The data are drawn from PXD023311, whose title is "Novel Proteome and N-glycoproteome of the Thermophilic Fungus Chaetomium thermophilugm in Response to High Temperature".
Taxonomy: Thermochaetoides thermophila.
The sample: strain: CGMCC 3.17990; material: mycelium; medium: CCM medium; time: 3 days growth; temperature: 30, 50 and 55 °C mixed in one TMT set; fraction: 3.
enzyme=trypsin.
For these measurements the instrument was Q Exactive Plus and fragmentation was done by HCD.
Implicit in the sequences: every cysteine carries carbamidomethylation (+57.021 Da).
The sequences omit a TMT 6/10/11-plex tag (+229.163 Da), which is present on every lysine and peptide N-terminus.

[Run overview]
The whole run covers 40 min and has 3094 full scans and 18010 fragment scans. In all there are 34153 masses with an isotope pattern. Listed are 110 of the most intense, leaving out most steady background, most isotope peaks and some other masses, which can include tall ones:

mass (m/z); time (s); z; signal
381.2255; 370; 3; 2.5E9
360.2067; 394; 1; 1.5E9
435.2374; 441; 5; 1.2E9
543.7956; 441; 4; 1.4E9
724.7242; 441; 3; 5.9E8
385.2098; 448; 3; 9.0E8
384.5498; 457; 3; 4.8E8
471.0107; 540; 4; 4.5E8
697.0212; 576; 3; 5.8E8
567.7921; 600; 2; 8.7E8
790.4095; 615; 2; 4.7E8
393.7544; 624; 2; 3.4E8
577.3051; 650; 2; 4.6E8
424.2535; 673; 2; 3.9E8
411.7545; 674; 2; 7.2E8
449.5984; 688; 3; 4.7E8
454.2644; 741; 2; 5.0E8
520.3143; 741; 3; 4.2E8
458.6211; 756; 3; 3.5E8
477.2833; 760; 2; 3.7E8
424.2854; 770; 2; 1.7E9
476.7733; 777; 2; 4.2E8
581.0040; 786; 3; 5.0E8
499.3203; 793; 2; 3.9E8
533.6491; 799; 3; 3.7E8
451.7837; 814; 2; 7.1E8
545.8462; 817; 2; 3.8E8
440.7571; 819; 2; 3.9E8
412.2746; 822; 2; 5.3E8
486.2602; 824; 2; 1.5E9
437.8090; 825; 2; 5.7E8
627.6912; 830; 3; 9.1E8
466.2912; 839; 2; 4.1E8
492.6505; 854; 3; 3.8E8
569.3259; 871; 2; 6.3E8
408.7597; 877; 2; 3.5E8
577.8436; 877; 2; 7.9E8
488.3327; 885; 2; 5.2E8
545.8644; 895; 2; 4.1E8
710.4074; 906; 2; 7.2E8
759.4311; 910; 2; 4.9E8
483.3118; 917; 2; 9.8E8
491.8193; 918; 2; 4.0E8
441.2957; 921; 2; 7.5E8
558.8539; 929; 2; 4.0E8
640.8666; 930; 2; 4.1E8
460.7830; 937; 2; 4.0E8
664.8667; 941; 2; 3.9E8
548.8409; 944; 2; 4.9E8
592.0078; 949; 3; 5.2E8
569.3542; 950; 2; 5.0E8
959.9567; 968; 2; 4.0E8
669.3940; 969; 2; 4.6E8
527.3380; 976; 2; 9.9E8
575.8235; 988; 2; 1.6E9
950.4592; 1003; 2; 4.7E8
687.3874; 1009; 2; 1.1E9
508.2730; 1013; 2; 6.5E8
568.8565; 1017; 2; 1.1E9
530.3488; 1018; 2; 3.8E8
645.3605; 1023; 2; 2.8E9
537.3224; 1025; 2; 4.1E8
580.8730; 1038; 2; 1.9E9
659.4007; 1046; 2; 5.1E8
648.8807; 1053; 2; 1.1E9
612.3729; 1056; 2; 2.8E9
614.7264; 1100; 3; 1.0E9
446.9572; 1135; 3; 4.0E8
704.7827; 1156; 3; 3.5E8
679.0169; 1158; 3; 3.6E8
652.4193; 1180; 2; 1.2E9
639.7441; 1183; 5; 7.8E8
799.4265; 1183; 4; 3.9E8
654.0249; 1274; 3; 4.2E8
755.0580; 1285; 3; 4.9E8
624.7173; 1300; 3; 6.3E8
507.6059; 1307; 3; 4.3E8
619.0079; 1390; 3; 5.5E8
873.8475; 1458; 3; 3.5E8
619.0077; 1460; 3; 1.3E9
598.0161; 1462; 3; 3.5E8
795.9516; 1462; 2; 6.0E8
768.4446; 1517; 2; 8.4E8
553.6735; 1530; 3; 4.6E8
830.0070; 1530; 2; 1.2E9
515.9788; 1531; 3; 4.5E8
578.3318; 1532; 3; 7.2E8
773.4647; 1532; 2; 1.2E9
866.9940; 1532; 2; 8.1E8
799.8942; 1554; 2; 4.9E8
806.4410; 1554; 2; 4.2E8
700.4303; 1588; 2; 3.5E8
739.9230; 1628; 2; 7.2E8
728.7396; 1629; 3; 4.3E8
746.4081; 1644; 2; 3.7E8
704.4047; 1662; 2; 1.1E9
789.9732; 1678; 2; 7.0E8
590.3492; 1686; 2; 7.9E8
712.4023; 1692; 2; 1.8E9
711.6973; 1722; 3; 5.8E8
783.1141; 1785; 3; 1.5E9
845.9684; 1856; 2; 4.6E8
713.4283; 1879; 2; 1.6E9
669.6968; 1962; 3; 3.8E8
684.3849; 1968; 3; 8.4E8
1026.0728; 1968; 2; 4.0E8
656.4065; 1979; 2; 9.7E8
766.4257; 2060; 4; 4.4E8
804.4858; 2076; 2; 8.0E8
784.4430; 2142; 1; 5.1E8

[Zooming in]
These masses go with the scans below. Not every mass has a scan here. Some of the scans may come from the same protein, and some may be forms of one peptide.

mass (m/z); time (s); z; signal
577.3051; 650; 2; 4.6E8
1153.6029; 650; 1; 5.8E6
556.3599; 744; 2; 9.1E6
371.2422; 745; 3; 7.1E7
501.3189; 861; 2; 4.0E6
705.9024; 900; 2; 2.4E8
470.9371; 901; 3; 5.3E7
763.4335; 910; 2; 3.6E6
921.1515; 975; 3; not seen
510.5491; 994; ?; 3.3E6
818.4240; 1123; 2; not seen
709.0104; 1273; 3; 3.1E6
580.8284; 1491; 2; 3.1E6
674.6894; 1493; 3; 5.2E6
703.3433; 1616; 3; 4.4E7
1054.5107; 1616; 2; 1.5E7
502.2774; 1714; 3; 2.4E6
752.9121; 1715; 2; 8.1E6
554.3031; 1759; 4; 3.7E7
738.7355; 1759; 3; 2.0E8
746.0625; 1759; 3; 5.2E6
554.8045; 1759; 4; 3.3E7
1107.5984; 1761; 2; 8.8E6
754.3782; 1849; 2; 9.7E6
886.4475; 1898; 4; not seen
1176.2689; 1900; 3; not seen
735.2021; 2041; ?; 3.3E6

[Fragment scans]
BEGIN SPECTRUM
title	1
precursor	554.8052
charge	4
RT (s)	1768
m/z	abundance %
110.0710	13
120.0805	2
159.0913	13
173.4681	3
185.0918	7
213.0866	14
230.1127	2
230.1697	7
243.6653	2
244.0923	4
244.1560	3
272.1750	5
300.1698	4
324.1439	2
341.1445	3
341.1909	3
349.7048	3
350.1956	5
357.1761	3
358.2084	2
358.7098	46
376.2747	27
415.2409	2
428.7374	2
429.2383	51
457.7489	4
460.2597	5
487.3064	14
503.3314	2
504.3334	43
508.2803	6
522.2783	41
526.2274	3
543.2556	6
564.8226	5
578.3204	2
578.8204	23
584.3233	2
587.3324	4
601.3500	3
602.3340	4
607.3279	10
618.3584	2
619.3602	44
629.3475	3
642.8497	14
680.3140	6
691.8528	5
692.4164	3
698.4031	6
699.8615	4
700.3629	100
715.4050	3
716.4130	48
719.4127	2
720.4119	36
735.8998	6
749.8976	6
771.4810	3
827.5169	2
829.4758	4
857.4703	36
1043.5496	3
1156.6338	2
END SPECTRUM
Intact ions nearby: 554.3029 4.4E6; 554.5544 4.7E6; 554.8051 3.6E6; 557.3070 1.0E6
What it could be: {"TEFIHWIQDVPDQK via the M+2 peak": "very strong"}
Protein: Putative thiamin pyrophosphate binding protein (CTHT_0021400, G0S3I7, Chaetomium thermophilum)
Peak assignments:
| m/z | ion |
|---|---|
| 110.07 | immonium H |
| 120.08 | immonium F |
| 159.09 | immonium W |
| 185.09 | PD-CO internal |
| 213.09 | PD internal |
| 230.17 | cleaved tag |
| 244.09 | QD internal |
| 244.16 | y2-NH3^2 |
| 272.18 | WI-CO internal |
| 300.17 | WI internal |
| 324.14 | HW internal |
| 341.14 | PDQ internal |
| 349.70 | y4-H2O^2 |
| 350.20 | y4-NH3^2 |
| 357.18 | IQD internal |
| 358.71 | y4^2 |
| 376.27 | y1 |
| 429.24 | b5^2 |
| 460.26 | b2 |
| 487.31 | y2-NH3 |
| 504.33 | y2 |
| 522.28 | b6^2 |
| 543.26 | WIQD internal |
| 578.82 | b7^2 |
| 601.35 | y3-H2O |
| 602.33 | y3-NH3 |
| 607.33 | b3 |
| 619.36 | y3 |
| 642.85 | b8^2 |
| 691.85 | b9-NH3^2 |
| 692.42 | a4 |
| 698.40 | y4-H2O |
| 700.36 | b9^2 |
| 716.41 | y4 |
| 720.41 | b4 |
| 749.90 | b10^2 |
| 829.48 | a5 |
| 857.47 | b5 |
| 1043.55 | b6 |
| 1156.63 | b7 |

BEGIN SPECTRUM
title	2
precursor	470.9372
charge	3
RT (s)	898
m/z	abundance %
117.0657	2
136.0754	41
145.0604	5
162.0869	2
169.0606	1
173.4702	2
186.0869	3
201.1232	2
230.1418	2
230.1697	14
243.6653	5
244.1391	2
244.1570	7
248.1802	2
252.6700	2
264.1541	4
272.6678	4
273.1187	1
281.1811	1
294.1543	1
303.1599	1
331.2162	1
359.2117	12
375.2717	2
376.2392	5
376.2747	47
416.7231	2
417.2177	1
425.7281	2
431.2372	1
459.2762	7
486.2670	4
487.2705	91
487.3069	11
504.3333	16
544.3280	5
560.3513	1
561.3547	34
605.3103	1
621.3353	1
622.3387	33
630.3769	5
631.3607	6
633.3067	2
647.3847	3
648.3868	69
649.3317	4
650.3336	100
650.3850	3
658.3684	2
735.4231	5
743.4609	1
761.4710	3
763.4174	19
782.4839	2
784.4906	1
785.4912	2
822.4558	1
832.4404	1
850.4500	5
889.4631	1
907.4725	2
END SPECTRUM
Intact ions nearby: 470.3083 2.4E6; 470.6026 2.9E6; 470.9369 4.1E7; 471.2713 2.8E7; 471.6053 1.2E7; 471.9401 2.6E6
What it could be: {"EQYLSGQK": "very strong"}
Protein: Large ribosomal subunit protein uL15 (CTHT_0067510, G0SGT6, Chaetomium thermophilum)
Peak assignments:
| m/z | ion |
|---|---|
| 117.07 | SG-CO internal |
| 136.08 | immonium Y |
| 145.06 | SG internal |
| 186.09 | GQ internal |
| 201.12 | LS internal |
| 230.17 | cleaved tag |
| 244.16 | y2-NH3^2 |
| 252.67 | y2^2 |
| 272.67 | y3-NH3^2 |
| 273.12 | SGQ internal |
| 281.18 | y3^2 |
| 331.22 | a1 |
| 359.21 | b1 |
| 376.27 | y1 |
| 459.28 | a2 |
| 487.27 | b2 |
| 487.31 | y2-NH3 |
| 504.33 | y2 |
| 544.33 | y3-NH3 |
| 561.35 | y3 |
| 622.34 | a3 |
| 630.38 | y4-H2O |
| 631.36 | y4-NH3 |
| 633.31 | b3-NH3 |
| 648.39 | y4 |
| 650.33 | b3 |
| 735.42 | a4 |
| 743.46 | y5-H2O |
| 761.47 | y5 |
| 763.42 | b4 |
| 822.46 | a5 |
| 832.44 | b5-H2O |
| 850.45 | b5 |
| 889.46 | b6-H2O |
| 907.47 | b6 |

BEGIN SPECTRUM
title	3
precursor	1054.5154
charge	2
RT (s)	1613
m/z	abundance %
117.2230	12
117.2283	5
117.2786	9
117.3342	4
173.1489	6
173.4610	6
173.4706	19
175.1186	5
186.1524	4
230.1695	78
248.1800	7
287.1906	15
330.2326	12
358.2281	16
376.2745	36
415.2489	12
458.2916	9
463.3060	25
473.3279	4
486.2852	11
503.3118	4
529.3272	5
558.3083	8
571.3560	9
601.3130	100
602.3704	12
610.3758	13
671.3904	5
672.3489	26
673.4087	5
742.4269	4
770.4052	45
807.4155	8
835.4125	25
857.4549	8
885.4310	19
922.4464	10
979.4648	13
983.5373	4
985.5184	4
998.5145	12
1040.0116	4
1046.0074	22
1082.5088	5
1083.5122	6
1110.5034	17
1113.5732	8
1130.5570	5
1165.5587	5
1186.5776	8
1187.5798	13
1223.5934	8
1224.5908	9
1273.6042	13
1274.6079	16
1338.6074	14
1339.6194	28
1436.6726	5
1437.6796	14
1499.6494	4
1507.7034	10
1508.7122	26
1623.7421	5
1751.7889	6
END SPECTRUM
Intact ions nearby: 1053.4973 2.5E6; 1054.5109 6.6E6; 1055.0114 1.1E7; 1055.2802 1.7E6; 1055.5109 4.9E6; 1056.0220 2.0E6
What it could be: {"GAGADAYSGMIDCFSK": "very strong"}
Protein: Putative mitochondrial 2-oxodicarboxylate carrier protein (CTHT_0042330, G0SAH7, Chaetomium thermophilum)
Peak assignments:
| m/z | ion |
|---|---|
| 230.17 | cleaved tag |
| 287.19 | b1 |
| 330.23 | a2 |
| 358.23 | b2 |
| 376.27 | y1 |
| 415.25 | b3 |
| 458.29 | a4 |
| 463.31 | y2 |
| 486.29 | b4 |
| 601.31 | b5 |
| 610.38 | y3 |
| 672.35 | b6 |
| 770.41 | y4 |
| 807.42 | a7 |
| 835.41 | b7 |
| 885.43 | y5 |
| 922.45 | b8 |
| 979.46 | b9 |
| 998.51 | y6 |
| 1082.51 | a10 |
| 1083.51 | a10 isotope |
| 1110.50 | b10 |
| 1186.58 | y8 |
| 1223.59 | b11 |
| 1224.59 | b11 isotope |
| 1273.60 | y9 |
| 1274.61 | y9 isotope |
| 1338.61 | b12 |
| 1436.67 | y10 |
| 1507.70 | y11 |

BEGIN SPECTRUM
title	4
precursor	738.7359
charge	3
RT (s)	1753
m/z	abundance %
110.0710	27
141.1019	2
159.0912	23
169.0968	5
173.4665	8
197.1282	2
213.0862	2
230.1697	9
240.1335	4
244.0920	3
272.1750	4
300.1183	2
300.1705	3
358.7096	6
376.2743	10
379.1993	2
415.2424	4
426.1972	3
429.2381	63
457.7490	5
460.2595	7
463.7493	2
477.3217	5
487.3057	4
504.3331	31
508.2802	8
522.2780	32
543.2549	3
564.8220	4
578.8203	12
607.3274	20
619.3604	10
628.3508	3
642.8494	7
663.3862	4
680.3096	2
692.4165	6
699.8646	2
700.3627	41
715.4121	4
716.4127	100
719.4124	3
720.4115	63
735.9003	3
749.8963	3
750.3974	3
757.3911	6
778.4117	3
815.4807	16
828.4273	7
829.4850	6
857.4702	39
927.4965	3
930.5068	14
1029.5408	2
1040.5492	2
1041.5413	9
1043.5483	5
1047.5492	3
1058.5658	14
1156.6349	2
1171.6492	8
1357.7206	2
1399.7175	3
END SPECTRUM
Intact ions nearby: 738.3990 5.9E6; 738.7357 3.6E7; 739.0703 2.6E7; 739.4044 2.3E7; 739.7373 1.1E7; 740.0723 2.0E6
What it could be: {"TEFIHWIQDVPDQK": "very strong"}
Protein: Putative thiamin pyrophosphate binding protein (CTHT_0021400, G0S3I7, Chaetomium thermophilum)
Peak assignments:
| m/z | ion |
|---|---|
| 110.07 | immonium H |
| 159.09 | immonium W |
| 197.13 | VP internal |
| 213.09 | PD internal |
| 230.17 | cleaved tag |
| 244.09 | QD internal |
| 272.18 | WI-CO internal |
| 300.17 | WI internal |
| 358.71 | y4^2 |
| 376.27 | y1 |
| 429.24 | b5^2 |
| 460.26 | b2 |
| 487.31 | y2-NH3 |
| 504.33 | y2 |
| 522.28 | b6^2 |
| 543.25 | WIQD internal |
| 578.82 | b7^2 |
| 607.33 | b3 |
| 619.36 | y3 |
| 642.85 | b8^2 |
| 692.42 | a4 |
| 700.36 | b9^2 |
| 716.41 | y4 |
| 720.41 | b4 |
| 749.90 | b10^2 |
| 750.40 | b10^2 isotope |
| 815.48 | y5 |
| 857.47 | b5 |
| 930.51 | y6 |
| 1040.55 | y7-H2O |
| 1041.54 | y7-NH3 |
| 1043.55 | b6 |
| 1058.57 | y7 |
| 1156.63 | b7 |
| 1171.65 | y8 |
| 1357.72 | y9 |
| 1399.72 | b9 |

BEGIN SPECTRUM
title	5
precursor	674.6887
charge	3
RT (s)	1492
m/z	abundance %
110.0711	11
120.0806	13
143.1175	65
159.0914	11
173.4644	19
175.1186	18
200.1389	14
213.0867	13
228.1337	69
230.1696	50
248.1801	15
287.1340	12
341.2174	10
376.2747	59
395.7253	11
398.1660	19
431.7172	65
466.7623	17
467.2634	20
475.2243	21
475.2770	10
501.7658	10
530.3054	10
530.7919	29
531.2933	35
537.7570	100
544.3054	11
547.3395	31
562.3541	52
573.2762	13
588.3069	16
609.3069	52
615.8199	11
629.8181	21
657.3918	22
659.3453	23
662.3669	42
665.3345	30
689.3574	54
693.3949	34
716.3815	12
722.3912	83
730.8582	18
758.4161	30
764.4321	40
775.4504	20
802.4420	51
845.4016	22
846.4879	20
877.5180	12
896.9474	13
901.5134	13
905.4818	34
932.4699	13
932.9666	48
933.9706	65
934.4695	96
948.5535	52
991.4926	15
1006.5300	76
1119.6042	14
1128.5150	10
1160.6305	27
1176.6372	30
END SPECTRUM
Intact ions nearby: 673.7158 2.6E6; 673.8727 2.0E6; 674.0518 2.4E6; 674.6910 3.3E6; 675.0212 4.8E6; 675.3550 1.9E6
What it could be: {"MTERDPDALAMWK": "very strong"}
Protein: arginine--tRNA ligase (CTHT_0039930, G0S8Q1, Chaetomium thermophilum)
Peak assignments:
| m/z | ion |
|---|---|
| 159.09 | immonium W |
| 230.17 | cleaved tag |
| 376.27 | y1 |
| 431.72 | b5^2 |
| 537.76 | b7^2 |
| 562.35 | y2 |
| 573.28 | b8^2 |
| 629.82 | b9^2 |
| 665.33 | b10^2 |
| 693.39 | y3 |
| 716.38 | y10^2 |
| 730.86 | b11^2 |
| 764.43 | y4 |
| 845.40 | b5-NH3 |
| 877.52 | y5 |
| 948.55 | y6 |
| 1128.52 | b8-NH3 |
| 1160.63 | y8 |

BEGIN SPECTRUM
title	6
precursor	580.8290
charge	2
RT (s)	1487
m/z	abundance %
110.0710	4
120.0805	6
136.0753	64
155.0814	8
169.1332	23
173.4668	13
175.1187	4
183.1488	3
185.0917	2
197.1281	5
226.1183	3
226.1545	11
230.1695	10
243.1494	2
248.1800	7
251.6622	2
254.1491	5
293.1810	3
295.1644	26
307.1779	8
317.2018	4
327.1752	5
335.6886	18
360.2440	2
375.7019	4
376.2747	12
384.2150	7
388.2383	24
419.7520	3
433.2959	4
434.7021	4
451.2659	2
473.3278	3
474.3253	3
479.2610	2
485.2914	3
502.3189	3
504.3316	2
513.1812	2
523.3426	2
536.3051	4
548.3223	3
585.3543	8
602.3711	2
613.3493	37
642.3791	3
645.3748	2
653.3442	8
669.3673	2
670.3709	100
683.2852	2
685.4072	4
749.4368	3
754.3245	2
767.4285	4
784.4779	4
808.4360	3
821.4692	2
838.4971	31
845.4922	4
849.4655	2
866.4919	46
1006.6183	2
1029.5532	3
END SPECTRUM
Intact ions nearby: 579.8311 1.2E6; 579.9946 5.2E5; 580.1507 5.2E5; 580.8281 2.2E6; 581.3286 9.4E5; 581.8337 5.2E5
What it could be: {"SAPQGPVYL": "very strong"}
Protein: Putative thiamin pyrophosphate binding protein (CTHT_0021400, G0S3I7, Chaetomium thermophilum)
Peak assignments:
| m/z | ion |
|---|---|
| 136.08 | immonium Y |
| 155.08 | GP internal |
| 169.13 | PV-CO internal |
| 197.13 | PV internal |
| 226.12 | PQ internal |
| 230.17 | cleaved tag |
| 254.15 | GPV internal |
| 295.16 | y2 |
| 317.20 | b1 |
| 360.24 | a2 |
| 388.24 | b2 |
| 479.26 | PQGPV internal |
| 485.29 | b3 |
| 585.35 | a4 |
| 613.35 | b4 |
| 642.38 | a5 |
| 653.34 | b5-NH3 |
| 670.37 | b5 |
| 767.43 | b6 |
| 838.50 | a7 |
| 849.47 | b7-NH3 |
| 866.49 | b7 |
| 1029.55 | b8 |

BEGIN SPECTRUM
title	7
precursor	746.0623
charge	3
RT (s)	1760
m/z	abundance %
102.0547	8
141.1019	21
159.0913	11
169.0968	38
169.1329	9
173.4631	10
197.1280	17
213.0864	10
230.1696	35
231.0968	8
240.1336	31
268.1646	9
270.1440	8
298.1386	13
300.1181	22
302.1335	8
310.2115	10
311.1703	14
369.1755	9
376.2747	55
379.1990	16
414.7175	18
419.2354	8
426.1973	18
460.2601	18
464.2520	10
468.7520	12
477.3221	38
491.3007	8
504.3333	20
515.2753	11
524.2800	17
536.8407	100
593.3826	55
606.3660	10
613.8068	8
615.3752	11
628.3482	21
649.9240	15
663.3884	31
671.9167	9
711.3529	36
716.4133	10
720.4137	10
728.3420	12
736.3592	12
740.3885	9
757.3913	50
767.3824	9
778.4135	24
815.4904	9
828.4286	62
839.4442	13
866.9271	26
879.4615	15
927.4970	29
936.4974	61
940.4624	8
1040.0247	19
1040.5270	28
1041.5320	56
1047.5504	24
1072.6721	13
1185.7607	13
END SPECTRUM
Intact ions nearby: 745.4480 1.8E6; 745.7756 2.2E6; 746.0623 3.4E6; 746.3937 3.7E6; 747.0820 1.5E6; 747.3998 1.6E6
What it could be: {"TEFIHWIQDVPDQK and a sodium ion in place of a proton (+21.982 Da), position not fixed by the fragments": "weak"}
Protein: Putative thiamin pyrophosphate binding protein (CTHT_0021400, G0S3I7, Chaetomium thermophilum), if the peptide is right
Peak assignments:
| m/z | ion |
|---|---|
| 102.05 | immonium E |
| 159.09 | immonium W |
| 230.17 | cleaved tag |
| 376.27 | y1 |
| 460.26 | b2 |
| 504.33 | y2 |
| 711.35 | b9^2 |
| 716.41 | y4 |
| 720.41 | b4 |
| 740.39 | p-NH3^3 |
| 866.93 | b12^2 |

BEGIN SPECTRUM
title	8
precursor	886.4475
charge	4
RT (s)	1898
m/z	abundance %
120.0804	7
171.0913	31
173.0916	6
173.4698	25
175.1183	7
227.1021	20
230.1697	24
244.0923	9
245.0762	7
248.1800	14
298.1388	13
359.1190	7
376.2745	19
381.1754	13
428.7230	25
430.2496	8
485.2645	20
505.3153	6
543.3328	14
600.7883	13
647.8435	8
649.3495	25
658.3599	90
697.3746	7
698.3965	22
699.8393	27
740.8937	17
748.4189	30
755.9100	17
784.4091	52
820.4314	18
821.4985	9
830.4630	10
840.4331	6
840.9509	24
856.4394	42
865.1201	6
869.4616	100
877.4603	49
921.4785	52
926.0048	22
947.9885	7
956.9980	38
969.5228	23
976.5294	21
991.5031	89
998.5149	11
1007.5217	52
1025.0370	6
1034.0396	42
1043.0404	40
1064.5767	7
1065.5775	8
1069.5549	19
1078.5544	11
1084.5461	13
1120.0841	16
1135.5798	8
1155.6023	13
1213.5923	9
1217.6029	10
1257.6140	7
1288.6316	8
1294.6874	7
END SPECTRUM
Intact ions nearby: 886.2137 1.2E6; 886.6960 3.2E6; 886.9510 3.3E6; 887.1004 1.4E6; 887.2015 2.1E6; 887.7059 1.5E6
What it could be: {"YQQVENP(+15.99)EATADTLGISSVMVQDMTGKR": "very strong"}
Protein: arginine--tRNA ligase (CTHT_0039930, G0S8Q1, Chaetomium thermophilum)
Peak assignments:
| m/z | ion |
|---|---|
| 173.09 | AT internal |
| 175.12 | y1 |
| 230.17 | cleaved tag |
| 244.09 | EN internal |
| 647.84 | y9^2 |
| 649.35 | b3 |
| 697.37 | y10^2 |
| 740.89 | y11^2 |
| 748.42 | b4 |
| 784.41 | y12^2 |
| 840.95 | y13^2 |
| 869.46 | y14^2 |
| 877.46 | b5 |
| 926.00 | y15^2 |
| 976.53 | y16^2 |
| 991.50 | b6 |
| 1025.04 | y17-H2O^2 |
| 1034.04 | y17^2 |
| 1064.58 | y7 |
| 1065.58 | y7 isotope |
| 1069.55 | y18^2 |
| 1120.08 | y19^2 |
| 1155.60 | y20^2 |
| 1294.69 | y9 |

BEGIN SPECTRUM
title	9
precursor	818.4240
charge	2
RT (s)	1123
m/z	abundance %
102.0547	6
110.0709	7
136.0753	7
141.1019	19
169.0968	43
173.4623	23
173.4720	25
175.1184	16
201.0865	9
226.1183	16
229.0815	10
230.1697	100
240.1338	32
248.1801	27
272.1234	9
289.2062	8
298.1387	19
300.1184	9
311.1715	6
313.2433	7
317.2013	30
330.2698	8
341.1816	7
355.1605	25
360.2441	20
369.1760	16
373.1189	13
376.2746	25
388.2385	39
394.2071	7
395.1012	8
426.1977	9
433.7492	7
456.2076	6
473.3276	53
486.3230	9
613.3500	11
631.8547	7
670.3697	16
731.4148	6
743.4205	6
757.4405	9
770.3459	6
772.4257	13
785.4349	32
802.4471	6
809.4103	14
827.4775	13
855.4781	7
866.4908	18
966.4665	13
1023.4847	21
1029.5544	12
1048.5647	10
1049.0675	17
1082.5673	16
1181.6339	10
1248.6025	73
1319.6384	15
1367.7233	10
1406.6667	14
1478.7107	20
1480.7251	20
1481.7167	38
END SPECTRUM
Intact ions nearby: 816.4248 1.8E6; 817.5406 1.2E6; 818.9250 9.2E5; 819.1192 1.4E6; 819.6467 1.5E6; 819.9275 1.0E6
What it could be: no peptide assigned

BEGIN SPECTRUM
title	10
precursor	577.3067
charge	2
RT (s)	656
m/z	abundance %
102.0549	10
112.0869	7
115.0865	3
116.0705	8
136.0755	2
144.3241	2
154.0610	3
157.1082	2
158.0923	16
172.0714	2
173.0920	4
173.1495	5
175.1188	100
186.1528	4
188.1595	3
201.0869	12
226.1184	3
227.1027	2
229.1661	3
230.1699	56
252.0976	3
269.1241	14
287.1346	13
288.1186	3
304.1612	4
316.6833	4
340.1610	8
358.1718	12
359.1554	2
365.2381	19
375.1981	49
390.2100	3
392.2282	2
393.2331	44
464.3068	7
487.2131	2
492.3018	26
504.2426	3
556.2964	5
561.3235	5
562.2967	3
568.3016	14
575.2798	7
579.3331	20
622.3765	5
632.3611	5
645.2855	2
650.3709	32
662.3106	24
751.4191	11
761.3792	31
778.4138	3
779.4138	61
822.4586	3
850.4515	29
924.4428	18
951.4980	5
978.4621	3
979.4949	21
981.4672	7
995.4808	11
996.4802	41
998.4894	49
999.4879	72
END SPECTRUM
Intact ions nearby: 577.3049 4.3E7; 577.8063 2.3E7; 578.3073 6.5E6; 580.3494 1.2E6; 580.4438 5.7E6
What it could be: {"YVSAEAER": "very strong"}
Protein: Large ribosomal subunit protein uL15 (CTHT_0067510, G0SGT6, Chaetomium thermophilum)
Peak assignments:
| m/z | ion |
|---|---|
| 102.05 | immonium E |
| 112.09 | immonium R-NH3 |
| 136.08 | immonium Y |
| 157.11 | y1-H2O |
| 158.09 | y1-NH3 |
| 173.09 | AE-CO internal |
| 175.12 | y1 |
| 201.09 | AE internal |
| 230.17 | cleaved tag |
| 287.13 | y2-NH3 |
| 288.12 | SAE internal |
| 304.16 | y2 |
| 358.17 | y3-NH3 |
| 359.16 | SAEA internal |
| 365.24 | a1 |
| 375.20 | y3 |
| 393.23 | b1 |
| 464.31 | a2 |
| 487.21 | y4-NH3 |
| 492.30 | b2 |
| 504.24 | y4 |
| 561.32 | b3-H2O |
| 568.30 | p-H2O^2 |
| 575.28 | y5 |
| 579.33 | b3 |
| 622.38 | a4 |
| 632.36 | b4-H2O |
| 645.29 | y6-NH3 |
| 650.37 | b4 |
| 662.31 | y6 |
| 751.42 | a5 |
| 761.38 | y7 |
| 779.41 | b5 |
| 822.46 | a6 |
| 850.45 | b6 |
| 951.50 | a7 |
| 979.49 | b7 |

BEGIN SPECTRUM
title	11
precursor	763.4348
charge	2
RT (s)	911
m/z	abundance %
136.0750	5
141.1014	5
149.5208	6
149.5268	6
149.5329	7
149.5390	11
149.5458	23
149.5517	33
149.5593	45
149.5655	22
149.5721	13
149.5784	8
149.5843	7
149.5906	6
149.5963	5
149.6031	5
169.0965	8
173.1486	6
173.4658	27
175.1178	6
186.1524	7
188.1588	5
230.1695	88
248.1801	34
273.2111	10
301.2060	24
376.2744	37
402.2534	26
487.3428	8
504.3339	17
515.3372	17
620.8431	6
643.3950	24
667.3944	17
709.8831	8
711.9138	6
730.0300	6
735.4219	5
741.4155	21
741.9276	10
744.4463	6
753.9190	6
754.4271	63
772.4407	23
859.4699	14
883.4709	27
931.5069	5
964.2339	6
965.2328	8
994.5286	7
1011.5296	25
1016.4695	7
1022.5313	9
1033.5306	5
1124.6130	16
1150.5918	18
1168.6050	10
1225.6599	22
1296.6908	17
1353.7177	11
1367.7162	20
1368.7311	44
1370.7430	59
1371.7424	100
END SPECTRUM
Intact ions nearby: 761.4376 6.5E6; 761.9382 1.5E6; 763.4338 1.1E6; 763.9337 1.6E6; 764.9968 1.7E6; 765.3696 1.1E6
What it could be: {"ATLQESYQK": "very strong"}
Protein: Putative thiamin pyrophosphate binding protein (CTHT_0021400, G0S3I7, Chaetomium thermophilum)
Peak assignments:
| m/z | ion |
|---|---|
| 136.08 | immonium Y |
| 230.17 | cleaved tag |
| 273.21 | a1 |
| 301.21 | b1 |
| 376.27 | y1 |
| 402.25 | b2 |
| 487.34 | a3 |
| 504.33 | y2 |
| 515.34 | b3 |
| 643.40 | b4 |
| 667.39 | y3 |
| 744.45 | a5 |
| 754.43 | y4 |
| 772.44 | b5 |
| 859.47 | b6 |
| 883.47 | y5 |
| 1011.53 | y6 |
| 1022.53 | b7 |
| 1124.61 | y7 |
| 1150.59 | b8 |
| 1225.66 | y8 |

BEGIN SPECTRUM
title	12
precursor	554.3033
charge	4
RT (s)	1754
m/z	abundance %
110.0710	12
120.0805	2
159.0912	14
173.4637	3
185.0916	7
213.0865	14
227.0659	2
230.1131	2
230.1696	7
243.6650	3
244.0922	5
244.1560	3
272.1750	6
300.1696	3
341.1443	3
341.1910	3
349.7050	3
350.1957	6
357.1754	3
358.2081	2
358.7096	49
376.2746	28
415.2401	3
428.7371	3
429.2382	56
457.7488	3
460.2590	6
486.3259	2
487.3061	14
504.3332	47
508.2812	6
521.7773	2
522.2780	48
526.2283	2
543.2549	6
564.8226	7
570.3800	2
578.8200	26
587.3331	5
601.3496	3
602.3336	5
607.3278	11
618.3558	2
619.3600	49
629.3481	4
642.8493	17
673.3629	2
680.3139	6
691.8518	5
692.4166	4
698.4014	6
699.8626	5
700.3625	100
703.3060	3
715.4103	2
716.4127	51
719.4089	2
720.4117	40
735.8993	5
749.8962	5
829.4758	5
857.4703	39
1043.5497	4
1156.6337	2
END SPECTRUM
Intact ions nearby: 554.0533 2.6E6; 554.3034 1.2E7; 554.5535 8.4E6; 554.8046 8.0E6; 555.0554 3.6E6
The same neutral mass as scan 4, in a different charge state and at about the same time. Shared peaks include that scan's b8^2, b9^2, b10^2, y1, y2, y3, y4 and y4^2.
What it could be: {"TEFIHWIQDVPDQK": "very strong"}
Protein: Putative thiamin pyrophosphate binding protein (CTHT_0021400, G0S3I7, Chaetomium thermophilum)
Peak assignments:
| m/z | ion |
|---|---|
| 110.07 | immonium H |
| 120.08 | immonium F |
| 159.09 | immonium W |
| 185.09 | PD-CO internal |
| 213.09 | PD internal |
| 230.17 | cleaved tag |
| 244.09 | QD internal |
| 244.16 | y2-NH3^2 |
| 272.18 | WI-CO internal |
| 300.17 | WI internal |
| 341.14 | PDQ internal |
| 349.71 | y4-H2O^2 |
| 350.20 | y4-NH3^2 |
| 357.18 | IQD internal |
| 358.71 | y4^2 |
| 376.27 | y1 |
| 429.24 | b5^2 |
| 460.26 | b2 |
| 486.33 | y2-H2O |
| 487.31 | y2-NH3 |
| 504.33 | y2 |
| 522.28 | b6^2 |
| 543.25 | WIQD internal |
| 578.82 | b7^2 |
| 601.35 | y3-H2O |
| 602.33 | y3-NH3 |
| 607.33 | b3 |
| 619.36 | y3 |
| 642.85 | b8^2 |
| 691.85 | b9-NH3^2 |
| 692.42 | a4 |
| 698.40 | y4-H2O |
| 700.36 | b9^2 |
| 716.41 | y4 |
| 720.41 | b4 |
| 749.90 | b10^2 |
| 829.48 | a5 |
| 857.47 | b5 |
| 1043.55 | b6 |
| 1156.63 | b7 |

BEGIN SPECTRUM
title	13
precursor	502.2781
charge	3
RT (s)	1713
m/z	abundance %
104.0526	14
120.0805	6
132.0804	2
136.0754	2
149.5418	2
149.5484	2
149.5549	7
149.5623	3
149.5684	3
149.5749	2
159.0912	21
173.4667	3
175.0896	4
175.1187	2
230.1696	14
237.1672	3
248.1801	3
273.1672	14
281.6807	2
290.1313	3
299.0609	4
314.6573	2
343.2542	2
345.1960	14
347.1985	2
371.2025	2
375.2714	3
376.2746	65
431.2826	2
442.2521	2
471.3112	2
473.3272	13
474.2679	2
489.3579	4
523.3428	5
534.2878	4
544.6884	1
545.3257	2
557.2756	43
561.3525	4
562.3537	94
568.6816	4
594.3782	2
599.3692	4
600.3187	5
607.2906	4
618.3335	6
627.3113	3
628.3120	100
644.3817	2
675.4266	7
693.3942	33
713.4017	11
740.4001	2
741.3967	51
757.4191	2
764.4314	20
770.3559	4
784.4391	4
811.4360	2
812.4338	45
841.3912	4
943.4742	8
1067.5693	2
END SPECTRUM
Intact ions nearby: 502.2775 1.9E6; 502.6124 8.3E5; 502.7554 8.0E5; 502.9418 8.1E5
Compared with scan 5, this peptide measures about 517.23 Da lighter. Shared peaks include that scan's y1, y2, y3 and y4.
What it could be: {"DPDALAMWK": "very strong"}
Protein: arginine--tRNA ligase (CTHT_0039930, G0S8Q1, Chaetomium thermophilum)
Peak assignments:
| m/z | ion |
|---|---|
| 104.05 | immonium M |
| 159.09 | immonium W |
| 230.17 | cleaved tag |
| 273.17 | y2-NH3^2 |
| 281.68 | y2^2 |
| 345.20 | b1 |
| 347.20 | y3^2 |
| 376.27 | y1 |
| 442.25 | b2 |
| 545.33 | y2-NH3 |
| 557.28 | b3 |
| 562.35 | y2 |
| 600.32 | a4 |
| 628.31 | b4 |
| 693.39 | y3 |
| 713.40 | a5 |
| 741.40 | b5 |
| 764.43 | y4 |
| 784.44 | a6 |
| 812.43 | b6 |
| 943.47 | b7 |

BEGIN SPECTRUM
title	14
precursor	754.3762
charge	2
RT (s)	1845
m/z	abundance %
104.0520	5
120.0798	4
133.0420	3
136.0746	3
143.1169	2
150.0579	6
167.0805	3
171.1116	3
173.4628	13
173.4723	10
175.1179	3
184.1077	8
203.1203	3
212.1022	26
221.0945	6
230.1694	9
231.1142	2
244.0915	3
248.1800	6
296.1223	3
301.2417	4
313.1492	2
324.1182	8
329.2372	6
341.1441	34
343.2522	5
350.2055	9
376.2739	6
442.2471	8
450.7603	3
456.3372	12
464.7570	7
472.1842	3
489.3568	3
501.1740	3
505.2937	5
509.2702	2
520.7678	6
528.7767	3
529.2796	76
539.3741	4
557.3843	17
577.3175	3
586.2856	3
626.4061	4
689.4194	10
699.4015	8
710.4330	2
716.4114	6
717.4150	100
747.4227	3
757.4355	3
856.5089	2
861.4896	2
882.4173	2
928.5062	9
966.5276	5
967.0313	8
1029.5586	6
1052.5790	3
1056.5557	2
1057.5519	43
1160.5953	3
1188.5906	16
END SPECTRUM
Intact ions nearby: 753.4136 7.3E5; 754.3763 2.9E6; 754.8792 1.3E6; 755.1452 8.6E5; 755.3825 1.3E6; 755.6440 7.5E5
What it could be: {"IITCPNEMVAM": "very strong"}
Protein: Putative thiamin pyrophosphate binding protein (CTHT_0021400, G0S3I7, Chaetomium thermophilum)
Peak assignments:
| m/z | ion |
|---|---|
| 104.05 | immonium M |
| 133.04 | immonium C(cam) |
| 150.06 | y1 |
| 221.09 | y2 |
| 230.17 | cleaved tag |
| 341.14 | PNE internal |
| 343.25 | b1 |
| 456.34 | b2 |
| 472.18 | PNEM internal |
| 501.17 | CPNE internal |
| 539.37 | b3-H2O |
| 557.38 | b3 |
| 689.42 | a4 |
| 699.40 | b4-H2O |
| 717.42 | b4 |
| 928.51 | b6 |
| 1029.56 | a7 |
| 1057.55 | b7 |
| 1160.60 | a8 |
| 1188.59 | b8 |

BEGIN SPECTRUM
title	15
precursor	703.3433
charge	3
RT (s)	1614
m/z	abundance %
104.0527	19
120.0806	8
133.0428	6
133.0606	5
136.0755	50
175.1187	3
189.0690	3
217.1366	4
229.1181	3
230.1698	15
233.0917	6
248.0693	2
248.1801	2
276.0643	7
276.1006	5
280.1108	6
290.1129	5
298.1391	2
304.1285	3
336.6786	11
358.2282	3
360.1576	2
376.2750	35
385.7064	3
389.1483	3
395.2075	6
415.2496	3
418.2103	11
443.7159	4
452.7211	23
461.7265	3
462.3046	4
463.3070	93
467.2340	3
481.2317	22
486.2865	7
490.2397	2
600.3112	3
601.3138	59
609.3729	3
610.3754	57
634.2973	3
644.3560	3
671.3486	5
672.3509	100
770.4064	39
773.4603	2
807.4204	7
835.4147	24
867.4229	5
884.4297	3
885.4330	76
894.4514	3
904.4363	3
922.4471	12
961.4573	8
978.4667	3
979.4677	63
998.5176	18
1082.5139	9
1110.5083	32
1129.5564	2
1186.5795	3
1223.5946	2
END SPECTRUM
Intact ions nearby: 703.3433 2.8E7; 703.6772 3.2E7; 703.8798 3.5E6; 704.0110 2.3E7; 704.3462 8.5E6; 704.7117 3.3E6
Same neutral mass as scan 3, at another charge and at about the same time. Shared peaks include that scan's b11, y1, y2, y3, y4, y5, y6 and y8.
What it could be: {"GAGADAYSGMIDCFSK": "very strong"}
Protein: Putative mitochondrial 2-oxodicarboxylate carrier protein (CTHT_0042330, G0SAH7, Chaetomium thermophilum)
Peak assignments:
| m/z | ion |
|---|---|
| 104.05 | immonium M |
| 120.08 | immonium F |
| 133.04 | immonium C(cam) |
| 136.08 | immonium Y |
| 189.07 | GM internal |
| 229.12 | ID internal |
| 230.17 | cleaved tag |
| 248.07 | DC-CO internal |
| 276.06 | DC internal |
| 276.10 | SGM internal |
| 358.23 | b2 |
| 360.16 | MID internal |
| 376.28 | y1 |
| 385.71 | y4^2 |
| 389.15 | IDC internal |
| 415.25 | b3 |
| 463.31 | y2 |
| 486.29 | b4 |
| 601.31 | b5 |
| 610.38 | y3 |
| 644.36 | a6 |
| 672.35 | b6 |
| 770.41 | y4 |
| 807.42 | a7 |
| 835.41 | b7 |
| 867.42 | y5-H2O |
| 885.43 | y5 |
| 894.45 | a8 |
| 904.44 | b8-H2O |
| 922.45 | b8 |
| 961.46 | b9-H2O |
| 979.47 | b9 |
| 998.52 | y6 |
| 1082.51 | a10 |
| 1110.51 | b10 |
| 1129.56 | y7 |
| 1186.58 | y8 |
| 1223.59 | b11 |

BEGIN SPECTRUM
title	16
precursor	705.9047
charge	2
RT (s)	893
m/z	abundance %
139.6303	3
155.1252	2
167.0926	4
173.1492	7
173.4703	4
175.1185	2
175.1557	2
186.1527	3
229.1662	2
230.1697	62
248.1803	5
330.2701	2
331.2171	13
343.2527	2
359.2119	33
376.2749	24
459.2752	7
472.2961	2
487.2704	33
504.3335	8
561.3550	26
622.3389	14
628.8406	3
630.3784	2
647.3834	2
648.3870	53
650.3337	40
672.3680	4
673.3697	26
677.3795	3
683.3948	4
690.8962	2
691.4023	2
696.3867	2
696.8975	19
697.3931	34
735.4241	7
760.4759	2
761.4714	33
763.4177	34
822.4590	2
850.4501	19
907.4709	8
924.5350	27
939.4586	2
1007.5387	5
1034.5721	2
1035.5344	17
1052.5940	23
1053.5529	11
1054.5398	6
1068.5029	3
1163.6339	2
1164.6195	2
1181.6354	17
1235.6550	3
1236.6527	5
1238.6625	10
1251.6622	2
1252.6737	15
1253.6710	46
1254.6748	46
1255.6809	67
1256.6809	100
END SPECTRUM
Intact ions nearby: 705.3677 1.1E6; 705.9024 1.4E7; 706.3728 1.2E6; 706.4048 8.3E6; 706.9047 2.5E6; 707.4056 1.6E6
The same neutral mass as scan 2, in a different charge state and at about the same time. Recurring here: that scan's b4, b5, b6, y1, y2, y3, y4 and y5.
What it could be: {"EQYLSGQK": "very strong"}
Protein: Large ribosomal subunit protein uL15 (CTHT_0067510, G0SGT6, Chaetomium thermophilum)
Peak assignments:
| m/z | ion |
|---|---|
| 230.17 | cleaved tag |
| 331.22 | a1 |
| 359.21 | b1 |
| 376.27 | y1 |
| 459.28 | a2 |
| 487.27 | b2 |
| 504.33 | y2 |
| 561.36 | y3 |
| 622.34 | a3 |
| 630.38 | y4-H2O |
| 648.39 | y4 |
| 650.33 | b3 |
| 696.90 | p-H2O^2 |
| 697.39 | p-NH3^2 |
| 735.42 | a4 |
| 761.47 | y5 |
| 763.42 | b4 |
| 822.46 | a5 |
| 850.45 | b5 |
| 907.47 | b6 |
| 924.54 | y6 |
| 1007.54 | a7 |
| 1034.57 | y7-H2O |
| 1035.53 | b7 |
| 1052.59 | y7 |

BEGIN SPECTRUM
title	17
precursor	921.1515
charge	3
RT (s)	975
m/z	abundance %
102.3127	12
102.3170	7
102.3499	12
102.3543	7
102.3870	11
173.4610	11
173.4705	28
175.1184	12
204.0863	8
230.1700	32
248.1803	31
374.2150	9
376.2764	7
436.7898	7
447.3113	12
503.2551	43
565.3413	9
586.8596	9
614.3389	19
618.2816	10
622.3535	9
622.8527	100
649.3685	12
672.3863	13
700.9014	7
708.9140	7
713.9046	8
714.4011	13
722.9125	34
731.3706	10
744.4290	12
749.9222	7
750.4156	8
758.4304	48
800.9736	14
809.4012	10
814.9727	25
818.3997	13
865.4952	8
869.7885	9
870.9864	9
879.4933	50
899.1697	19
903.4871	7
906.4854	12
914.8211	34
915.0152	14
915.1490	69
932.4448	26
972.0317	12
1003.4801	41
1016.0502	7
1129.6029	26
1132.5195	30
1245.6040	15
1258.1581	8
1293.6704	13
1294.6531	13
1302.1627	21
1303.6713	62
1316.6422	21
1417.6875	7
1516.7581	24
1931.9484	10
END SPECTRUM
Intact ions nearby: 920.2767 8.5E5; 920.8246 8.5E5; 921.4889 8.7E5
What it could be: {"RKEAGEDVTALEANSLDEQAR via the M+1 peak": "very strong"}
Protein: arginine--tRNA ligase (CTHT_0039930, G0S8Q1, Chaetomium thermophilum)
Peak assignments:
| m/z | ion |
|---|---|
| 175.12 | y1 |
| 230.17 | cleaved tag |
| 374.22 | y3 |
| 436.79 | b3^2 |
| 503.26 | y4 |
| 565.34 | b6^2 |
| 614.34 | b7-NH3^2 |
| 618.28 | y5 |
| 622.85 | b7^2 |
| 672.39 | b8^2 |
| 713.90 | b9-H2O^2 |
| 714.40 | b9-NH3^2 |
| 722.91 | b9^2 |
| 731.37 | y6 |
| 749.92 | b10-NH3^2 |
| 758.43 | b10^2 |
| 814.97 | b11^2 |
| 818.40 | y7 |
| 870.99 | b12-NH3^2 |
| 879.49 | b12^2 |
| 914.82 | p-H2O^3 |
| 915.02 | b13^2 |
| 915.15 | p-NH3^3 |
| 932.44 | y8 |
| 972.03 | b14^2 |
| 1003.48 | y9 |
| 1129.60 | b17^2 |
| 1132.52 | y10 |
| 1245.60 | y11 |
| 1258.16 | b19^2 |
| 1293.67 | b20^2 |
| 1316.64 | y12 |
| 1417.69 | y13 |
| 1516.76 | y14 |

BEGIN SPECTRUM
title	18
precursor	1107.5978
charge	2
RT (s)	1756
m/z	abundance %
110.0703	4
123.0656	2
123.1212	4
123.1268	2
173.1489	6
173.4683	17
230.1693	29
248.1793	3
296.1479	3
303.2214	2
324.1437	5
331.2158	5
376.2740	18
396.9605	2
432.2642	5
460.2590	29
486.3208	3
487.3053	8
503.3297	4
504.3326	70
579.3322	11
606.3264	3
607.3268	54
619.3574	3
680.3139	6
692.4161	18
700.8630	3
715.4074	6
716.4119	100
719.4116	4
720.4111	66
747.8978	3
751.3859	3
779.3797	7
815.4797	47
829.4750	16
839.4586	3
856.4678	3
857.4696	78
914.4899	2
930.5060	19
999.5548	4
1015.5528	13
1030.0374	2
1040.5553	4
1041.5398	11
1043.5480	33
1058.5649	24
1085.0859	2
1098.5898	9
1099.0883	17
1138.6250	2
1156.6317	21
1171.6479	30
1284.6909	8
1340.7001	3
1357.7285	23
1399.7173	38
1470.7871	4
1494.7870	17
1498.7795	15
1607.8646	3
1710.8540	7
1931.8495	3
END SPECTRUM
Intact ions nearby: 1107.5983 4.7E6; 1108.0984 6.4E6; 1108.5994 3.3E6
The same neutral mass as scan 12, at another charge and at about the same time. Recurring here: scan 12's b4, b5, b6, b7, y1, y2, y3 and y4.
What it could be: {"TEFIHWIQDVPDQK": "very strong"}
Protein: Putative thiamin pyrophosphate binding protein (CTHT_0021400, G0S3I7, Chaetomium thermophilum)
Peak assignments:
| m/z | ion |
|---|---|
| 110.07 | immonium H |
| 230.17 | cleaved tag |
| 296.15 | HW-CO internal |
| 303.22 | a1 |
| 324.14 | HW internal |
| 331.22 | b1 |
| 376.27 | y1 |
| 432.26 | a2 |
| 460.26 | b2 |
| 486.32 | y2-H2O |
| 487.31 | y2-NH3 |
| 504.33 | y2 |
| 579.33 | a3 |
| 607.33 | b3 |
| 619.36 | y3 |
| 692.42 | a4 |
| 716.41 | y4 |
| 720.41 | b4 |
| 747.90 | y10^2 |
| 815.48 | y5 |
| 829.48 | a5 |
| 839.46 | b5-H2O |
| 857.47 | b5 |
| 930.51 | y6 |
| 1015.55 | a6 |
| 1040.56 | y7-H2O |
| 1041.54 | y7-NH3 |
| 1043.55 | b6 |
| 1058.56 | y7 |
| 1098.59 | p-H2O^2 |
| 1099.09 | p-NH3^2 |
| 1138.63 | b7-H2O |
| 1156.63 | b7 |
| 1171.65 | y8 |
| 1284.69 | b8 |
| 1340.70 | y9-NH3 |
| 1357.73 | y9 |
| 1399.72 | b9 |
| 1470.79 | a10 |
| 1494.79 | y10 |
| 1498.78 | b10 |
| 1607.86 | y11 |
| 1710.85 | b12 |

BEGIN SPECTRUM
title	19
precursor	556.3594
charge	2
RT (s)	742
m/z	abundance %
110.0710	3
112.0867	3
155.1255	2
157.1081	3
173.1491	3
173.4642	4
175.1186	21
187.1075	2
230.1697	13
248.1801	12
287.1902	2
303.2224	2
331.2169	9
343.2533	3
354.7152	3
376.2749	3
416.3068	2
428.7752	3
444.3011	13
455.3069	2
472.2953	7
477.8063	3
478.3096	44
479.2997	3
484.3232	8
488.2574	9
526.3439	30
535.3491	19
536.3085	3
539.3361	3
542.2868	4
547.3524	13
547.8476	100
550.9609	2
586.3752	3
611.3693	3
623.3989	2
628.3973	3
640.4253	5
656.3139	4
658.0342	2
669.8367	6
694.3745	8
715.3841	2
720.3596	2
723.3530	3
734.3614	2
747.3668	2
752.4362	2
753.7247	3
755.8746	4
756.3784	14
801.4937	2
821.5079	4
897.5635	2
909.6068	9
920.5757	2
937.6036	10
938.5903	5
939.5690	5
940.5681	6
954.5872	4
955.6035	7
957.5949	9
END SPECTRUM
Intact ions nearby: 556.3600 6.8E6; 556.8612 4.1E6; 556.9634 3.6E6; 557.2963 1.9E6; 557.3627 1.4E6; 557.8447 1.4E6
What it could be: {"LERPLVR": "strong"}
Protein: arginine--tRNA ligase (CTHT_0039930, G0S8Q1, Chaetomium thermophilum)
Peak assignments:
| m/z | ion |
|---|---|
| 112.09 | immonium R-NH3 |
| 157.11 | y1-H2O |
| 175.12 | y1 |
| 230.17 | cleaved tag |
| 343.25 | b1 |
| 354.72 | b4-NH3^2 |
| 444.30 | a2 |
| 472.30 | b2 |
| 484.32 | y4 |
| 547.35 | p-H2O^2 |
| 547.85 | p-NH3^2 |
| 611.37 | b3-NH3 |
| 623.40 | y5-NH3 |
| 628.40 | b3 |
| 640.43 | y5 |
| 752.44 | y6-NH3 |
| 821.51 | b5-NH3 |
| 909.61 | a6 |
| 920.58 | b6-NH3 |
| 937.60 | b6 |

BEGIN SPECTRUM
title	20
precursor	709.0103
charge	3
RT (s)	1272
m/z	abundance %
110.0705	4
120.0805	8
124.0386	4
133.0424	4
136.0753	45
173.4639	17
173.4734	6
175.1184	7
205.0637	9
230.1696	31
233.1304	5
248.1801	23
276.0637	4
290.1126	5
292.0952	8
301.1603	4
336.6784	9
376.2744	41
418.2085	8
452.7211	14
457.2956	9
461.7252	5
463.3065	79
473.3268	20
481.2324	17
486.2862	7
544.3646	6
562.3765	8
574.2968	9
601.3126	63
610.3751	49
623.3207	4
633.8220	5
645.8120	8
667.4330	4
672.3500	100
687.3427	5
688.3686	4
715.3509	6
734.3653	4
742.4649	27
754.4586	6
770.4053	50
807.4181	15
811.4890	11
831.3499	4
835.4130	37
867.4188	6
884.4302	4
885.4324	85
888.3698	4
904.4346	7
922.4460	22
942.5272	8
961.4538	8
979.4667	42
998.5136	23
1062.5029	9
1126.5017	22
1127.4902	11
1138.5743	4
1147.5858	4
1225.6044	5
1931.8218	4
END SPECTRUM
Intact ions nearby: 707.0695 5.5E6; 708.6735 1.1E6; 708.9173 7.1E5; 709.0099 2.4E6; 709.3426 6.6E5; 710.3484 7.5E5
What it could be: {"GAGADAYSGM(+15.99)IDCFSK via the M+1 peak": "very strong"}
Protein: Putative mitochondrial 2-oxodicarboxylate carrier protein (CTHT_0042330, G0SAH7, Chaetomium thermophilum)
Peak assignments:
| m/z | ion |
|---|---|
| 120.08 | immonium F |
| 133.04 | immonium C(cam) |
| 136.08 | immonium Y |
| 205.06 | GM(+15.99) internal |
| 230.17 | cleaved tag |
| 276.06 | DC internal |
| 292.10 | SGM(+15.99) internal |
| 376.27 | y1 |
| 463.31 | y2 |
| 486.29 | b4 |
| 601.31 | b5 |
| 610.38 | y3 |
| 672.35 | b6 |
| 687.34 | p-CH4SO^3 |
| 770.41 | y4 |
| 807.42 | a7 |
| 835.41 | b7 |
| 867.42 | y5-H2O |
| 885.43 | y5 |
| 904.43 | b8-H2O |
| 922.45 | b8 |
| 961.45 | b9-H2O |
| 979.47 | b9 |
| 998.51 | y6 |
| 1062.50 | p^2 |
| 1126.50 | b10 |
| 1138.57 | y8-CH4SO |
| 1225.60 | y9-CH4SO |

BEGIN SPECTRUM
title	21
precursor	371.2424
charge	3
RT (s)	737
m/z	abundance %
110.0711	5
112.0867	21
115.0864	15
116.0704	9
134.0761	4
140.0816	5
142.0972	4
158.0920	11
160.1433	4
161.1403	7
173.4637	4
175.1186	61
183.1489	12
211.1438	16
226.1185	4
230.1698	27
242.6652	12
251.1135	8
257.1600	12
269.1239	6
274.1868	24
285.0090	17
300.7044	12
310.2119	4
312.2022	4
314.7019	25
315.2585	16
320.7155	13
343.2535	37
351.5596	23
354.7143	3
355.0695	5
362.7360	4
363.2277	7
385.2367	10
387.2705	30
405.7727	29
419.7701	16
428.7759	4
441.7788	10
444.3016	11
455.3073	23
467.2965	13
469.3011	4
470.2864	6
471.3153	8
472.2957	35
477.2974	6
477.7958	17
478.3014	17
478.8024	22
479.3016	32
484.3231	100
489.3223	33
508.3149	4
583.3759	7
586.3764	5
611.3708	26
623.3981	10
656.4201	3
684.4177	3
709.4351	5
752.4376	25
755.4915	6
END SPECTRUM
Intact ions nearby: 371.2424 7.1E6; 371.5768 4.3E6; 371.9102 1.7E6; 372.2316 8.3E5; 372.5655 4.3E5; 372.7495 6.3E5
The same neutral mass as scan 19, in a different charge state and at about the same time. Recurring here: scan 19's b1, b2, y1 and y4.
What it could be: {"LERPLVR": "very strong"}
Protein: arginine--tRNA ligase (CTHT_0039930, G0S8Q1, Chaetomium thermophilum)
Peak assignments:
| m/z | ion |
|---|---|
| 112.09 | immonium R-NH3 |
| 158.09 | y1-NH3 |
| 175.12 | y1 |
| 183.15 | PL-CO internal |
| 211.14 | PL internal |
| 230.17 | cleaved tag |
| 242.67 | y4^2 |
| 257.16 | y2-NH3 |
| 274.19 | y2 |
| 310.21 | PLV internal |
| 312.20 | y5-NH3^2 |
| 314.70 | b3^2 |
| 315.26 | a1 |
| 320.72 | y5^2 |
| 343.25 | b1 |
| 354.71 | b4-NH3^2 |
| 363.23 | b4^2 |
| 385.24 | y6^2 |
| 387.27 | y3 |
| 419.77 | b5^2 |
| 444.30 | a2 |
| 467.30 | y4-NH3 |
| 469.30 | b6^2 |
| 472.30 | b2 |
| 484.32 | y4 |
| 611.37 | b3-NH3 |
| 623.40 | y5-NH3 |
| 752.44 | y6-NH3 |

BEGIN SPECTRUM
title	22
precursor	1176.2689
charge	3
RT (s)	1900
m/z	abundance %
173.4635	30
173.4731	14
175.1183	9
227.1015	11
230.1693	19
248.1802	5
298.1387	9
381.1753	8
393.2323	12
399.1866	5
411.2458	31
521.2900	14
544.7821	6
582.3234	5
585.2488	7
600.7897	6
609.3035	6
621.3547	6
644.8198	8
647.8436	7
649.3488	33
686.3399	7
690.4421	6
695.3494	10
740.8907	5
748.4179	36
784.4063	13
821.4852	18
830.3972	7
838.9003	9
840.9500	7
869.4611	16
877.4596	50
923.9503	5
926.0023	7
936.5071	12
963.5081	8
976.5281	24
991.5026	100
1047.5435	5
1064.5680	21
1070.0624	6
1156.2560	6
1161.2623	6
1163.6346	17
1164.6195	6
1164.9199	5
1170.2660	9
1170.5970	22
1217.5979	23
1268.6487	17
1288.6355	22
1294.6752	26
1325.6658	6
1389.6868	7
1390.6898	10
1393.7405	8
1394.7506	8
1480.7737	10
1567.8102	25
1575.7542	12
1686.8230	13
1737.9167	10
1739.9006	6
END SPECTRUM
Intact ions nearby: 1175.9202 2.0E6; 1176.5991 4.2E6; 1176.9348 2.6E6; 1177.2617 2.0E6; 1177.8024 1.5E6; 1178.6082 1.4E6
Against scan 8, this peptide measures about 15.98 Da lighter. The peaks in common include that scan's y9, y9^2, y11^2, y12^2, y13^2, y14^2, y15^2 and y16^2.
What it could be: {"YQQVENPEATADTLGISSVMVQDMTGKR": "very strong"}
Protein: arginine--tRNA ligase (CTHT_0039930, G0S8Q1, Chaetomium thermophilum)
Peak assignments:
| m/z | ion |
|---|---|
| 175.12 | y1 |
| 227.10 | PE internal |
| 230.17 | cleaved tag |
| 298.14 | PEA internal |
| 393.23 | b1 |
| 399.19 | PEAT internal |
| 411.25 | y5^2 |
| 521.29 | b2 |
| 582.32 | y8^2 |
| 585.25 | PEATAD internal |
| 621.35 | a3 |
| 647.84 | y9^2 |
| 649.35 | b3 |
| 690.44 | y4 |
| 740.89 | y11^2 |
| 748.42 | b4 |
| 784.41 | y12^2 |
| 821.49 | y5 |
| 840.95 | y13^2 |
| 869.46 | y14^2 |
| 877.46 | b5 |
| 926.00 | y15^2 |
| 936.51 | y6 |
| 963.51 | a6 |
| 976.53 | y16^2 |
| 991.50 | b6 |
| 1047.54 | y7-NH3 |
| 1064.57 | y7 |
| 1163.63 | y8 |
| 1170.27 | p-H2O^3 |
| 1170.60 | p-NH3^3 |
| 1217.60 | b8 |
| 1268.65 | y22^2 |
| 1288.64 | b9 |
| 1294.68 | y9 |
| 1325.67 | y23^2 |
| 1389.69 | b10 |
| 1390.69 | b10 isotope |
| 1393.74 | y10 |
| 1394.75 | y10 isotope |
| 1480.77 | y11 |
| 1567.81 | y12 |
| 1575.75 | b12 |
| 1737.92 | y14 |

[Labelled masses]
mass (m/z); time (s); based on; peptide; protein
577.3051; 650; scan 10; YVSAEAER; Large ribosomal subunit protein uL15 (G0SGT6)
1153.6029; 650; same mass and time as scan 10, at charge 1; YVSAEAER; Large ribosomal subunit protein uL15 (G0SGT6)
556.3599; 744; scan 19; LERPLVR; arginine--tRNA ligase (G0S8Q1)
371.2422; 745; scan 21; LERPLVR; arginine--tRNA ligase (G0S8Q1)
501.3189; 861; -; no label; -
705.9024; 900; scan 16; EQYLSGQK; Large ribosomal subunit protein uL15 (G0SGT6)
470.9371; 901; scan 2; EQYLSGQK; Large ribosomal subunit protein uL15 (G0SGT6)
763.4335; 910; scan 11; ATLQESYQK; Putative thiamin pyrophosphate binding protein (G0S3I7)
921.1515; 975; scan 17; RKEAGEDVTALEANSLDEQAR via the M+1 peak; arginine--tRNA ligase (G0S8Q1)
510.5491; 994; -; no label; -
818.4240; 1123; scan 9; no label; -
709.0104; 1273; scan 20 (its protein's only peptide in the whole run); GAGADAYSGM(+15.99)IDCFSK via the M+1 peak; Putative mitochondrial 2-oxodicarboxylate carrier protein (G0SAH7) (rests on one peptide)
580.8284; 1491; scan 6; SAPQGPVYL; Putative thiamin pyrophosphate binding protein (G0S3I7)
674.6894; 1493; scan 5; MTERDPDALAMWK; arginine--tRNA ligase (G0S8Q1)
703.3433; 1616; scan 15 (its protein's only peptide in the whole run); GAGADAYSGMIDCFSK; Putative mitochondrial 2-oxodicarboxylate carrier protein (G0SAH7) (rests on one peptide)
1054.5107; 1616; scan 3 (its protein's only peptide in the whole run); GAGADAYSGMIDCFSK; Putative mitochondrial 2-oxodicarboxylate carrier protein (G0SAH7) (rests on one peptide)
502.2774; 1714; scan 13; DPDALAMWK; arginine--tRNA ligase (G0S8Q1)
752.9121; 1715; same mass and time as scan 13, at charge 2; DPDALAMWK; arginine--tRNA ligase (G0S8Q1)
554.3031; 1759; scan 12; TEFIHWIQDVPDQK; Putative thiamin pyrophosphate binding protein (G0S3I7)
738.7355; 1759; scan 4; TEFIHWIQDVPDQK; Putative thiamin pyrophosphate binding protein (G0S3I7)
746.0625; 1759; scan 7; TEFIHWIQDVPDQK with a sodium ion in place of a proton (+21.982 Da); the site is not settled (only a guess); Putative thiamin pyrophosphate binding protein (G0S3I7), if the peptide is right
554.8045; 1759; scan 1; TEFIHWIQDVPDQK via the M+2 peak; Putative thiamin pyrophosphate binding protein (G0S3I7)
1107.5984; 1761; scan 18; TEFIHWIQDVPDQK; Putative thiamin pyrophosphate binding protein (G0S3I7)
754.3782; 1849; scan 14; IITCPNEMVAM; Putative thiamin pyrophosphate binding protein (G0S3I7)
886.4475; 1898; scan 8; YQQVENP(+15.99)EATADTLGISSVMVQDMTGKR; arginine--tRNA ligase (G0S8Q1)
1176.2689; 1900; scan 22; YQQVENPEATADTLGISSVMVQDMTGKR; arginine--tRNA ligase (G0S8Q1)
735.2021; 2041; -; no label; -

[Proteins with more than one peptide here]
- Scans 1, 4, 6, 11, 12, 14 and 18: 4 peptides of Putative thiamin pyrophosphate binding protein (CTHT_0021400, G0S3I7, Chaetomium thermophilum). These scans cover residues 159-169, 230-243, 275-283 and 473-481 of its 699 residues. Scan 7 may belong here too.
- Scans 2, 10 and 16: 2 peptides of Large ribosomal subunit protein uL15 (CTHT_0067510, G0SGT6, Chaetomium thermophilum). These scans cover residues 103-110 and 144-151 of its 164 residues.
- Scans 5, 8, 13, 17, 19, 21 and 22: 5 peptides of arginine--tRNA ligase (CTHT_0039930, G0S8Q1, Chaetomium thermophilum). These scans cover residues 256-276, 282-294, 365-371 and 473-500 of its 639 residues.